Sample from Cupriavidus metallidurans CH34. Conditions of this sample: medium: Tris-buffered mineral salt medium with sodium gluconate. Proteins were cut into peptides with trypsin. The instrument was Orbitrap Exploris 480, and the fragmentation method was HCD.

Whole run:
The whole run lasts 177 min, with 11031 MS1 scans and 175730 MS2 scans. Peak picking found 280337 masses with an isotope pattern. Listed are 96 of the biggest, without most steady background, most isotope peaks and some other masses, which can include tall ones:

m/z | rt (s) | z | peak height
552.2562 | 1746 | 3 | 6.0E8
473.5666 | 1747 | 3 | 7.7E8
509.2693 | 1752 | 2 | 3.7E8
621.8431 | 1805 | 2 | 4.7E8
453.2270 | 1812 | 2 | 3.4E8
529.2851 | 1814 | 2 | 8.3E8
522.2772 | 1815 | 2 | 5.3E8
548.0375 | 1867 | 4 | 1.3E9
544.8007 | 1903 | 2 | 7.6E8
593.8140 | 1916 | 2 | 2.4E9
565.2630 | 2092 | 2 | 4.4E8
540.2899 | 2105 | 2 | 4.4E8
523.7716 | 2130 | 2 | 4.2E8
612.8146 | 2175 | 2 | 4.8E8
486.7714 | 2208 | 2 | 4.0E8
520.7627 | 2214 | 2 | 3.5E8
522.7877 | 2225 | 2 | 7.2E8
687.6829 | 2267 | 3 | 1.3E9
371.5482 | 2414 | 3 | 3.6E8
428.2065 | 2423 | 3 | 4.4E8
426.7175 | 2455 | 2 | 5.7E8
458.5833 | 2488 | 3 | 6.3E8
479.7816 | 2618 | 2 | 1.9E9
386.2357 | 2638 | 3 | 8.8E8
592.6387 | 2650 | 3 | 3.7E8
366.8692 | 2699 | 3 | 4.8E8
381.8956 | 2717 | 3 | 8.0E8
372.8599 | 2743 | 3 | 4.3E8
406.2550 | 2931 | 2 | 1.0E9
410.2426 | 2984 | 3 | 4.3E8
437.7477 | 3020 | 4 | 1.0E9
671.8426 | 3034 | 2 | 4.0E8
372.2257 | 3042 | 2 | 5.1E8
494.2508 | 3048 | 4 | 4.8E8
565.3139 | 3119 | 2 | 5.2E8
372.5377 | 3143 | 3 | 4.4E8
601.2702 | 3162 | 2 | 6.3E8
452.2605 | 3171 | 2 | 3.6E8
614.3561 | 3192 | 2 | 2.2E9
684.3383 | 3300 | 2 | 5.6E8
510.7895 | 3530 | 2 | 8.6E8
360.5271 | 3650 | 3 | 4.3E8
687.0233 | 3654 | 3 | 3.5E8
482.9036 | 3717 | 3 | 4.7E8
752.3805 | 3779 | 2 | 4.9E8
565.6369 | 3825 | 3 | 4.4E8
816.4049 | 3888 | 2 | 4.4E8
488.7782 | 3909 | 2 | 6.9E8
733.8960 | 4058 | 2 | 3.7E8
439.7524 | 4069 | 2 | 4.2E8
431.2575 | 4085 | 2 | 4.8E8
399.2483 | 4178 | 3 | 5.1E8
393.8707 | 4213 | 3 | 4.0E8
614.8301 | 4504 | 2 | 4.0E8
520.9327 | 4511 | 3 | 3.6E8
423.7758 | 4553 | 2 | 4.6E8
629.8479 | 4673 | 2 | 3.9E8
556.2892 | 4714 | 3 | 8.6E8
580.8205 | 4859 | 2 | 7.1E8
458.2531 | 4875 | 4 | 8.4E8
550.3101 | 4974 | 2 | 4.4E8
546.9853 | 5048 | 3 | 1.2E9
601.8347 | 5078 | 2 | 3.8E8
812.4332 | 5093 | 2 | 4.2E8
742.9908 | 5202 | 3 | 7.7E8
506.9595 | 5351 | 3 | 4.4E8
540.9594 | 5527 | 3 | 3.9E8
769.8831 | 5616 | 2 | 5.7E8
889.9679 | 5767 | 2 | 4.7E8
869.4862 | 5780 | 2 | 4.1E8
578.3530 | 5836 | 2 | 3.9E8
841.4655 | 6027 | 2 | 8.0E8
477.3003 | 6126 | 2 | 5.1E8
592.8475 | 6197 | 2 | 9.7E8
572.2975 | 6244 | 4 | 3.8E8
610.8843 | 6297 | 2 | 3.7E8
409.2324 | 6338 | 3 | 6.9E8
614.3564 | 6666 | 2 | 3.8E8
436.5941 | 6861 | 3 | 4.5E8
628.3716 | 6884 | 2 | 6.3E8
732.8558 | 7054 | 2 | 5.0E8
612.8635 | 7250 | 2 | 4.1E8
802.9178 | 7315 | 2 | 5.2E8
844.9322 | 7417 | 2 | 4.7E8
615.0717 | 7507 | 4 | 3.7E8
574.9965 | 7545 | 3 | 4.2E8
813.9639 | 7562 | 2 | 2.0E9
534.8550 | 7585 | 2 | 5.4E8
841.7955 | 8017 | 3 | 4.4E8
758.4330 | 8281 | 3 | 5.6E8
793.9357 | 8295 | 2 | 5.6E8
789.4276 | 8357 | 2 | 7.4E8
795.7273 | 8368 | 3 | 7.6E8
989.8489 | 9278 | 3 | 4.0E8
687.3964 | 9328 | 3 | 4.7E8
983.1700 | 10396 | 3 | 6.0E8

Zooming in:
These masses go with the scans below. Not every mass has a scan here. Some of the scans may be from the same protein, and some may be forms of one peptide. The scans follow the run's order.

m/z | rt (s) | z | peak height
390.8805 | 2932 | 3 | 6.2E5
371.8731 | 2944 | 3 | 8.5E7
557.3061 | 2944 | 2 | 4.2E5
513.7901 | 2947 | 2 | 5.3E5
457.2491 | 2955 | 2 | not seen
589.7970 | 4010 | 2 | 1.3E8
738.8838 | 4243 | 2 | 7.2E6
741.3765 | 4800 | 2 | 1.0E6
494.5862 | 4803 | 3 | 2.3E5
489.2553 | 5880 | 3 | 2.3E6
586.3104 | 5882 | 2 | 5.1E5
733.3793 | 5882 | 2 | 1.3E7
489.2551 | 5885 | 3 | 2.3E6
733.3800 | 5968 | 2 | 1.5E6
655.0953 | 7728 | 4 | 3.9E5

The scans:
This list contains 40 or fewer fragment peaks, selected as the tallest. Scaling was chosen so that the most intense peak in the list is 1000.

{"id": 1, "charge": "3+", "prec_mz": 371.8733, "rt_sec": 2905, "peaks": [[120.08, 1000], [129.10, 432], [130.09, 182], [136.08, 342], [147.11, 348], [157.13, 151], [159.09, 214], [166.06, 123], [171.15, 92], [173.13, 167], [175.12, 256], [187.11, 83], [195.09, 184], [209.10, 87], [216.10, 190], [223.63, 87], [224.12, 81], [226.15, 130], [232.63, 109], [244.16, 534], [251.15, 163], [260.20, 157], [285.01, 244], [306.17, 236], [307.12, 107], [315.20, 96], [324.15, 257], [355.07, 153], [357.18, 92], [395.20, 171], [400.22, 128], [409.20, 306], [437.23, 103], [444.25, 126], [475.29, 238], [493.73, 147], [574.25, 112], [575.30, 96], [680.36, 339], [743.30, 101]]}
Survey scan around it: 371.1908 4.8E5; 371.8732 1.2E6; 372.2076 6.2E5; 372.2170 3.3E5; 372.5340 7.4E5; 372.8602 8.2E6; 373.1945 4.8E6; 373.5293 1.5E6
Annotated peaks: 147.11 -> y1+ +K; 260.20 -> y2+ +L; 475.29 -> y4+ +SQ; 395.20 -> b4+; 129.10 -> y1-H2O+; 130.09 -> y1-NH3+; 173.13 -> a2+; 120.08 -> F immonium
First choice: SLHGPFSQLK
Reliability: 90%
Source protein: 2-dehydro-3-deoxy-phosphogluconate aldolase (eda, Q1LDZ6)

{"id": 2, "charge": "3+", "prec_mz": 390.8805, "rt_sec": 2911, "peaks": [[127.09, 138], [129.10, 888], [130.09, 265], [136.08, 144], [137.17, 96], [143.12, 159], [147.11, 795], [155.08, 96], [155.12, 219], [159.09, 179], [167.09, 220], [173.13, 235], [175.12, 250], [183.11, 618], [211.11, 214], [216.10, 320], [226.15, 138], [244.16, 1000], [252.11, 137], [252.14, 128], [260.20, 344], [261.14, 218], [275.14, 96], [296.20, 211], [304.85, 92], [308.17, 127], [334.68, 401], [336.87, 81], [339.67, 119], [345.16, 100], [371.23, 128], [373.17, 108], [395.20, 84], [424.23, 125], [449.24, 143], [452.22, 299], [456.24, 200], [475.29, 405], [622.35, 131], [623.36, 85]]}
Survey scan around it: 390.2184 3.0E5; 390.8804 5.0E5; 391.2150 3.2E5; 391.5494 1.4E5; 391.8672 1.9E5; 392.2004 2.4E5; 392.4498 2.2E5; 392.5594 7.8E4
Annotated peaks: 147.11 -> y1+ +K; 260.20 -> y2+ +L; 475.29 -> y4+ +SQ; 622.35 -> y5+ +F; 395.20 -> b3+ +[Carbamidomethyl]-SLH; 452.22 -> b4+ +G; 275.14 -> b5++ +P; 129.10 -> y1-H2O+; 130.09 -> y1-NH3+; 371.23 -> y3-NH3+; 339.67 -> b6-H2O++; 424.23 -> a4+; 308.17 -> LHG internal
First choice: [Carbamidomethyl]-SLHGPFSQLK
Reliability: 40%
Other contenders: SLH[Carbamidomethyl]GPFSQLK (30%); anything else (30%)
Too few site-determining ions to place the modification firmly.
Source protein: 2-dehydro-3-deoxy-phosphogluconate aldolase (eda, Q1LDZ6), if the peptide is right

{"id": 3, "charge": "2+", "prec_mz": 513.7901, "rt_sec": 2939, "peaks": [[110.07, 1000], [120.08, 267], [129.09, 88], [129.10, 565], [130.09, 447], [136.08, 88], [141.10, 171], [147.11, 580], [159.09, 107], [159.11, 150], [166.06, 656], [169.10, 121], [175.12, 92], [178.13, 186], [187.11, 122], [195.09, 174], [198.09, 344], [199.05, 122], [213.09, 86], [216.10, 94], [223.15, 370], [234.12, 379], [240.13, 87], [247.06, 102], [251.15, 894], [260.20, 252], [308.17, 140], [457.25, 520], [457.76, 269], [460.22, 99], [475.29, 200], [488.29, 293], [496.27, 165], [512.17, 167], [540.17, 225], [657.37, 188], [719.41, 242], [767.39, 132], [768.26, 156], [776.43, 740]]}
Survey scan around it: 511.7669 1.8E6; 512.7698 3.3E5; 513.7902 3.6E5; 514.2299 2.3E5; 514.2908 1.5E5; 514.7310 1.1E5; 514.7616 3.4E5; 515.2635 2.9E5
Against scan 1, this peptide measures about 87.03 Da lighter. Recurring here: that scan's y1+, y2+ and y4+. Moved by the same mass: that scan's b4+ to 308.17 (b3+ here).
Annotated peaks: 147.11 -> y1+ +K; 260.20 -> y2+ +L; 475.29 -> y4+ +SQ; 719.41 -> y6+ +PF; 776.43 -> y7+ +G; 457.25 -> y8++ +H; 251.15 -> b2+ +LH; 308.17 -> b3+ +G; 767.39 -> b7+; 129.10 -> y1-H2O+; 130.09 -> y1-NH3+; 223.15 -> a2+; 195.09 -> HG internal; 198.09 -> SQ-H2O internal; 216.10 -> SQ internal; 460.22 -> PFSQ internal; 110.07 -> H immonium; 120.08 -> F immonium
First choice: LHGPFSQLK
Reliability: 99%
Source protein: 2-dehydro-3-deoxy-phosphogluconate aldolase (eda, Q1LDZ6)

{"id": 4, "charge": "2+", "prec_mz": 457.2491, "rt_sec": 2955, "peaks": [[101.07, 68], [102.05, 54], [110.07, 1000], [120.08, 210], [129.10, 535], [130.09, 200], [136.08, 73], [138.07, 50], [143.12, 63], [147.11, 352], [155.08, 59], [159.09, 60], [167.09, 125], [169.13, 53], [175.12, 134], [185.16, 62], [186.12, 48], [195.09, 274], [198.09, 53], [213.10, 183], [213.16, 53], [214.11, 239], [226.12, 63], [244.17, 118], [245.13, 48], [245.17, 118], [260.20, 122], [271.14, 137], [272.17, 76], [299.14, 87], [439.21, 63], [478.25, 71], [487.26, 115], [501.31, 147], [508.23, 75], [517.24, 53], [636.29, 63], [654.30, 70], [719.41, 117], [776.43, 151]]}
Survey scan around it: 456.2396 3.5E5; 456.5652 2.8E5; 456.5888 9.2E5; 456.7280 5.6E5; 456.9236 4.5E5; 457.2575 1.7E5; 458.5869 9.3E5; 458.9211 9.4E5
Relative to scan 3, this peptide measures about 113.08 Da lighter. Recurring here: that scan's y1+, y2+, y6+ and y7+. Moved by the same mass: that scan's b3+ to 195.09 (b2+ here), b7+ to 654.30 (b6+ here).
Annotated peaks: 147.11 -> y1+ +K; 260.20 -> y2+ +L; 719.41 -> y6+; 776.43 -> y7+ +G; 195.09 -> b2+ +HG; 439.21 -> b4+ +PF; 654.30 -> b6+ +SQ; 129.10 -> y1-H2O+; 130.09 -> y1-NH3+; 508.23 -> b5-H2O+; 636.29 -> b6-H2O+; 167.09 -> a2+; 155.08 -> GP internal; 245.13 -> PF internal; 101.07 -> Q immonium; 110.07 -> H immonium; 120.08 -> F immonium
First choice: HGPFSQLK
Reliability: 99%
Source protein: 2-dehydro-3-deoxy-phosphogluconate aldolase (eda, Q1LDZ6)

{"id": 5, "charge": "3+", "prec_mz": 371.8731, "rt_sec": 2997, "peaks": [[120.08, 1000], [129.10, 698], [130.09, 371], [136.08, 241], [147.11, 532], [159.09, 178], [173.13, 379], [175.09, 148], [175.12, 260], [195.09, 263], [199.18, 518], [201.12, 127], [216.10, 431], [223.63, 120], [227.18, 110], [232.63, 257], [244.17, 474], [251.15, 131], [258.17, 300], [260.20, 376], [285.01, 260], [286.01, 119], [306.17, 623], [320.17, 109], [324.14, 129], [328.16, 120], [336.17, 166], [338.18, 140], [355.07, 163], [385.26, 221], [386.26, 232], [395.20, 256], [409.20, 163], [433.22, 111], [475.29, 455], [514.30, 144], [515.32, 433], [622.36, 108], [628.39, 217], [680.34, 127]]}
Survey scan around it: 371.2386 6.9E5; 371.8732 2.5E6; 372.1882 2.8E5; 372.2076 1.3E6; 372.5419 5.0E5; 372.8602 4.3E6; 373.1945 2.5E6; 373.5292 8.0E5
The same precursor as scan 1, but 2 min later. Recurring here: that scan's b4+, y1+, y2+ and y4+.
Annotated peaks: 147.11 -> y1+ +K; 260.20 -> y2+ +L; 475.29 -> y4+ +SQ; 622.36 -> y5+ +F; 201.12 -> b2+ +SL; 338.18 -> b3+ +H; 395.20 -> b4+ +G; 129.10 -> y1-H2O+; 130.09 -> y1-NH3+; 173.13 -> a2+; 120.08 -> F immonium
First choice: SLHGPFSQLK
Reliability: 99%
Source protein: 2-dehydro-3-deoxy-phosphogluconate aldolase (eda, Q1LDZ6)

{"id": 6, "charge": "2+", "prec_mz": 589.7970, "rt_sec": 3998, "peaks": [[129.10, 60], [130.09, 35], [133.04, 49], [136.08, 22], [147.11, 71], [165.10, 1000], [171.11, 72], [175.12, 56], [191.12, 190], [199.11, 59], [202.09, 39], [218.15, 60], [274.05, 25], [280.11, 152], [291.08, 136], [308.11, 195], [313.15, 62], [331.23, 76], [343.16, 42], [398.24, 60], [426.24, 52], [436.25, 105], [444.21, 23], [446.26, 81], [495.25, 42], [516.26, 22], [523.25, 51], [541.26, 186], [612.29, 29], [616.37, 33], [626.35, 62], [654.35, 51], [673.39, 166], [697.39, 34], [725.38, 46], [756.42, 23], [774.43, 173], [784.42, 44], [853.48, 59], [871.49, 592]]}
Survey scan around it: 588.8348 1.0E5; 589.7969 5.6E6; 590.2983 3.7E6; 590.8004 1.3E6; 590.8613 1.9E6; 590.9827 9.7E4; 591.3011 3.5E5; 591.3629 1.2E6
Annotated peaks: 147.11 -> y1+ +K; 218.15 -> y2+ +A; 331.23 -> y3+ +L; 446.26 -> y4+ +D; 616.37 -> y6+ +GI; 673.39 -> y7+ +G; 774.43 -> y8+ +T; 871.49 -> y9+ +P; 436.25 -> y9++; 516.26 -> y10++ +C[Carbamidomethyl]; 308.11 -> b2+ +FC[Carbamidomethyl]; 129.10 -> y1-H2O+; 130.09 -> y1-NH3+; 756.42 -> y8-H2O+; 853.48 -> y9-H2O+; 280.11 -> a2+; 171.11 -> GI internal; 199.11 -> PT internal; 313.15 -> PTGG internal; 343.16 -> GGID internal; 541.26 -> PTGGID internal; 133.04 -> C(cam) immonium
First choice: FC[Carbamidomethyl]PTGGIDLAK
Reliability: 99%
Source protein: 2-dehydro-3-deoxy-phosphogluconate aldolase (eda, Q1LDZ6)

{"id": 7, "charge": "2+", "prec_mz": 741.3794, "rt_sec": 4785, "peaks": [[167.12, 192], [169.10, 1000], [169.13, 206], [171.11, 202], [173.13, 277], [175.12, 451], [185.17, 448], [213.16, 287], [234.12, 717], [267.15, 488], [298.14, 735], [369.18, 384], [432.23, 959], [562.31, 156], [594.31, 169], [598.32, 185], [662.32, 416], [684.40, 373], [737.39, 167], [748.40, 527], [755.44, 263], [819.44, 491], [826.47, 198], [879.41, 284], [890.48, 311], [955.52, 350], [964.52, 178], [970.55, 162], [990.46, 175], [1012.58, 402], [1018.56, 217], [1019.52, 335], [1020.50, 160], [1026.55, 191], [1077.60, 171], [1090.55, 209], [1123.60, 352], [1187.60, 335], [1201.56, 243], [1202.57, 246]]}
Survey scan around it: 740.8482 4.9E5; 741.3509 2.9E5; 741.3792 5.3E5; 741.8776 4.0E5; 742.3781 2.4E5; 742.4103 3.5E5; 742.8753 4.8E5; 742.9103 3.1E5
Annotated peaks: 748.40 -> y7+; 819.44 -> y8+ +A; 890.48 -> y9+ +A; 1019.52 -> y10+ +E; 594.31 -> y12++ +PA; 684.40 -> y7-CH4SO+; 755.44 -> y8-CH4SO+; 955.52 -> y10-CH4SO+; 1026.55 -> y11-CH4SO+; 562.31 -> y12-CH4SO++; 267.15 -> a2+; 298.14 -> PAE internal; 369.18 -> PAEA internal
First choice: FFPAEAAGGVQM[Oxidation]LK
Reliability: 90%
Source protein: 2-dehydro-3-deoxy-phosphogluconate aldolase (eda, Q1LDZ6)

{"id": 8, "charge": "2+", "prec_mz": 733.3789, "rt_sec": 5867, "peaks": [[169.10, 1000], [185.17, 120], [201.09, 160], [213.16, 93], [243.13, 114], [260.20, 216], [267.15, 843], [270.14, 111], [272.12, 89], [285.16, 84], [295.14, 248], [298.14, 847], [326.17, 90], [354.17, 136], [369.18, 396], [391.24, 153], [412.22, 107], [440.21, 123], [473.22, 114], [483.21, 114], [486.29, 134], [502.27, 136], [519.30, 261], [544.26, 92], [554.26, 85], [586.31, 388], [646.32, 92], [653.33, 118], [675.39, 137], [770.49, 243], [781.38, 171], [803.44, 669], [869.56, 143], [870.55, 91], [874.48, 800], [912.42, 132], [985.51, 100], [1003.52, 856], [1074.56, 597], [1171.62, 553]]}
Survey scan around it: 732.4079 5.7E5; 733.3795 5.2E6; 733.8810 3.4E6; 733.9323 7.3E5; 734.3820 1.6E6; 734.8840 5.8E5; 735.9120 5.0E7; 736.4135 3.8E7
Compared with scan 7, the neutral mass is about 16.00 Da lighter. Moved by the same mass, divided by the ion's charge: that scan's y8+ to 803.44, y9+ to 874.48, y10+ to 1003.52, y12++ to 586.31.
Annotated peaks: 260.20 -> y2+ +LK; 391.24 -> y3+ +M; 519.30 -> y4+ +Q; 675.39 -> y6+ +GV; 803.44 -> y8+ +AG; 874.48 -> y9+ +A; 1003.52 -> y10+ +E; 502.27 -> y10++; 1074.56 -> y11+ +A; 1171.62 -> y12+ +P; 586.31 -> y12++; 295.14 -> b2+ +FF; 985.51 -> y10-H2O+; 267.15 -> a2+; 169.10 -> PA internal; 201.09 -> AE internal; 272.12 -> AEA internal; 285.16 -> GVQ internal; 298.14 -> PAE internal; 369.18 -> PAEA internal; 440.21 -> PAEAA internal
First choice: FFPAEAAGGVQMLK
Reliability: 99%
Source protein: 2-dehydro-3-deoxy-phosphogluconate aldolase (eda, Q1LDZ6)

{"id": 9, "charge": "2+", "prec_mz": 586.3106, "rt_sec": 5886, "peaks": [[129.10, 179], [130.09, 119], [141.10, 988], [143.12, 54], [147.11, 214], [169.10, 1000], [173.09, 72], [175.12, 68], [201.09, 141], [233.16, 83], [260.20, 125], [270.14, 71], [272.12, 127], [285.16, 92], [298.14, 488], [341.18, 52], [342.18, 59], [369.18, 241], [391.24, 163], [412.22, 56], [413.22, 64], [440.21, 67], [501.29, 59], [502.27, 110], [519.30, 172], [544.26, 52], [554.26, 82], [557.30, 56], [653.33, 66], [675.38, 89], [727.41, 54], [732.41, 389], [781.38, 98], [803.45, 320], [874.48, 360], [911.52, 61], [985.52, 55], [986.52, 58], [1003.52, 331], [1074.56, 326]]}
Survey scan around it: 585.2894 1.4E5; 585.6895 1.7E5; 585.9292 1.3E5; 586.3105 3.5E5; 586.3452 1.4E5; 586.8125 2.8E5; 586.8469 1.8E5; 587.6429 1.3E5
Against scan 8, the neutral mass is about 294.14 Da lighter. The two peak together, so the shorter may have broken off the longer in the ion source. The peaks in common include scan 8's y3+, y4+, y6+, y8+, y9+, y10+, y10++ and y11+.
Annotated peaks: 147.11 -> y1+ +K; 260.20 -> y2+ +L; 391.24 -> y3+ +M; 519.30 -> y4+ +Q; 675.38 -> y6+ +GV; 732.41 -> y7+ +G; 803.45 -> y8+ +A; 874.48 -> y9+ +A; 1003.52 -> y10+ +E; 502.27 -> y10++; 1074.56 -> y11+ +A; 169.10 -> b2+ +PA; 298.14 -> b3+ +E; 369.18 -> b4+ +A; 440.21 -> b5+ +A; 554.26 -> b7+ +GG; 653.33 -> b8+ +V; 781.38 -> b9+ +Q; 129.10 -> y1-H2O+; 130.09 -> y1-NH3+; 501.29 -> y4-H2O+; 985.52 -> y10-H2O+; 141.10 -> a2+; 270.14 -> a3+; 341.18 -> a4+; 412.22 -> a5+; 173.09 -> AE-CO internal; 201.09 -> AE internal; 272.12 -> AEA internal; 285.16 -> GVQ internal; 342.18 -> GGVQ internal; 986.52 -> y10-H2O+ isotope
First choice: PAEAAGGVQMLK
Reliability: 99%
Source protein: 2-dehydro-3-deoxy-phosphogluconate aldolase (eda, Q1LDZ6)

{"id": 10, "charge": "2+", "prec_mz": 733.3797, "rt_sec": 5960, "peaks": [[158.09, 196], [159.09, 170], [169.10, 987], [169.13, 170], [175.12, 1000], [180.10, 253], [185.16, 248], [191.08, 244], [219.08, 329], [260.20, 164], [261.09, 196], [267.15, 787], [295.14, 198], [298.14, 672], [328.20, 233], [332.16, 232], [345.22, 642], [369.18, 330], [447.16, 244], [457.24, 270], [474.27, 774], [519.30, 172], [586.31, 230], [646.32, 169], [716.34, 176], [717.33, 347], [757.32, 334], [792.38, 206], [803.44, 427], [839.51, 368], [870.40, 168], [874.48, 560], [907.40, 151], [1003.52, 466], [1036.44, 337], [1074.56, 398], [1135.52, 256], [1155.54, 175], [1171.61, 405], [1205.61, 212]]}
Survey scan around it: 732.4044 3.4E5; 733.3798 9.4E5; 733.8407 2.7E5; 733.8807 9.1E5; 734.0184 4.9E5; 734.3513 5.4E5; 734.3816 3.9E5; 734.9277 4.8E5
Same precursor as scan 8, but 2 min later. Shared peaks include that scan's y2+, y4+, y8+, y9+, y10+, y11+, y12+ and y12++.
Annotated peaks: 260.20 -> y2+ +LK; 519.30 -> y4+ +QM; 803.44 -> y8+; 874.48 -> y9+ +A; 1003.52 -> y10+ +E; 1074.56 -> y11+ +A; 1171.61 -> y12+ +P; 586.31 -> y12++; 295.14 -> b2+ +FF; 716.34 -> b7-H2O+; 267.15 -> a2+; 298.14 -> PAE internal; 369.18 -> PAEA internal
First choice: FFPAEAAGGVQMLK
Reliability: 99%
Source protein: 2-dehydro-3-deoxy-phosphogluconate aldolase (eda, Q1LDZ6)

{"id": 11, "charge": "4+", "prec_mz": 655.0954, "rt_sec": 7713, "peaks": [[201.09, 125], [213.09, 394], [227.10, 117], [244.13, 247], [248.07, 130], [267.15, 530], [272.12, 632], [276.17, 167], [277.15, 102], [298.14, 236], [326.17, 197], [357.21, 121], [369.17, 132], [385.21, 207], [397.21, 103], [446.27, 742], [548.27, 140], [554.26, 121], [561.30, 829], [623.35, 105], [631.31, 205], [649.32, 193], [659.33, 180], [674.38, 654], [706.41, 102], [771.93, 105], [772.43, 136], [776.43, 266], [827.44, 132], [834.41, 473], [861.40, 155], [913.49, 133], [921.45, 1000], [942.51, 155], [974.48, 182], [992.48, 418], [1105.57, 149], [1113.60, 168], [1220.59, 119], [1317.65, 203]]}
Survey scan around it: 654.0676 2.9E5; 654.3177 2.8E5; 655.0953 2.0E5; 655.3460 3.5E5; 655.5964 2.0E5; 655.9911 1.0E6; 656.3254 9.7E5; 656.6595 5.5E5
Annotated peaks: 776.43 -> y7+; 913.49 -> y8+ +H; 1113.60 -> y10+ +SL; 706.41 -> y12++ +LK[Carbamidomethyl]; 771.93 -> y13++ +M; 942.51 -> y17++; 827.44 -> y14-NH3++; 267.15 -> a2+; 772.43 -> y13++ isotope
First choice: FFPAEAAGGVQMLK[Carbamidomethyl]SLHGPFSQLK
Reliability: 40%
Other contenders: anything else (60%)
Source protein: 2-dehydro-3-deoxy-phosphogluconate aldolase (eda, Q1LDZ6), if the peptide is right

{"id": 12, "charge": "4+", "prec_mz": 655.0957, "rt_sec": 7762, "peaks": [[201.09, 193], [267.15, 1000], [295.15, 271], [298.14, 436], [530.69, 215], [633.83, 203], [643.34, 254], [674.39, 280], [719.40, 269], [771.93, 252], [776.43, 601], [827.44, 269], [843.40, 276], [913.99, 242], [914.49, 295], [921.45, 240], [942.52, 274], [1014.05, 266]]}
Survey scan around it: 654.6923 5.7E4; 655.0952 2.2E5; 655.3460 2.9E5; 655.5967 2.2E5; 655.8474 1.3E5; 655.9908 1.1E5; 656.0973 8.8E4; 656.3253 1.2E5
Annotated peaks: 719.40 -> y6+; 776.43 -> y7+ +G; 771.93 -> y13++; 913.99 -> y16++ +GVQ; 942.52 -> y17++ +G; 295.15 -> b2+ +FF; 827.44 -> y14-NH3++; 267.15 -> a2+; 201.09 -> AE internal; 298.14 -> PAE internal; 914.49 -> y16++ isotope
First choice: FFPAEAAGGVQMLK[Carbamidomethyl]SLHGPFSQLK
Reliability: 25%
Other contenders: FFPAEAAGGVQMLKSLH[Carbamidomethyl]GPFSQLK (10%); anything else (65%)
Too few site-determining ions to place the modification firmly.
Source protein: 2-dehydro-3-deoxy-phosphogluconate aldolase (eda, Q1LDZ6), if the peptide is right

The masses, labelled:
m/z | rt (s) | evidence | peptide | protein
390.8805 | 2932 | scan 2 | [Carbamidomethyl]-SLHGPFSQLK (only a guess) | eda, if the peptide is right
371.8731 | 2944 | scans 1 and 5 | SLHGPFSQLK | eda
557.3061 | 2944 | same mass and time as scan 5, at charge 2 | SLHGPFSQLK | eda
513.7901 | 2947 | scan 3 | LHGPFSQLK | eda
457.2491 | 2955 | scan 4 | HGPFSQLK | eda
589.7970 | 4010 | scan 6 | FC[Carbamidomethyl]PTGGIDLAK | eda
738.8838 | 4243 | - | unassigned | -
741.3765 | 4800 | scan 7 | FFPAEAAGGVQM[Oxidation]LK | eda
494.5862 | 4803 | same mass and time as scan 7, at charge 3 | FFPAEAAGGVQM[Oxidation]LK | eda
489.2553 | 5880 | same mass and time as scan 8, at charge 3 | FFPAEAAGGVQMLK | eda
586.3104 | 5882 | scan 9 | PAEAAGGVQMLK | eda
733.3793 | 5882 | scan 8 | FFPAEAAGGVQMLK | eda
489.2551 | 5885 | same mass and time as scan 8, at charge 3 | FFPAEAAGGVQMLK | eda
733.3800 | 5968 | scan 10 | FFPAEAAGGVQMLK | eda
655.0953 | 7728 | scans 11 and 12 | FFPAEAAGGVQMLK[Carbamidomethyl]SLHGPFSQLK (only a guess) | eda, if the peptide is right

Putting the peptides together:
- Scans 1, 3, 4, 5, 6, 7, 8, 9 and 10: 6 peptides of 2-dehydro-3-deoxy-phosphogluconate aldolase (eda, Q1LDZ6). These scans cover residues 134-168 of its 213 residues. Scans 2, 11 and 12 may belong here too.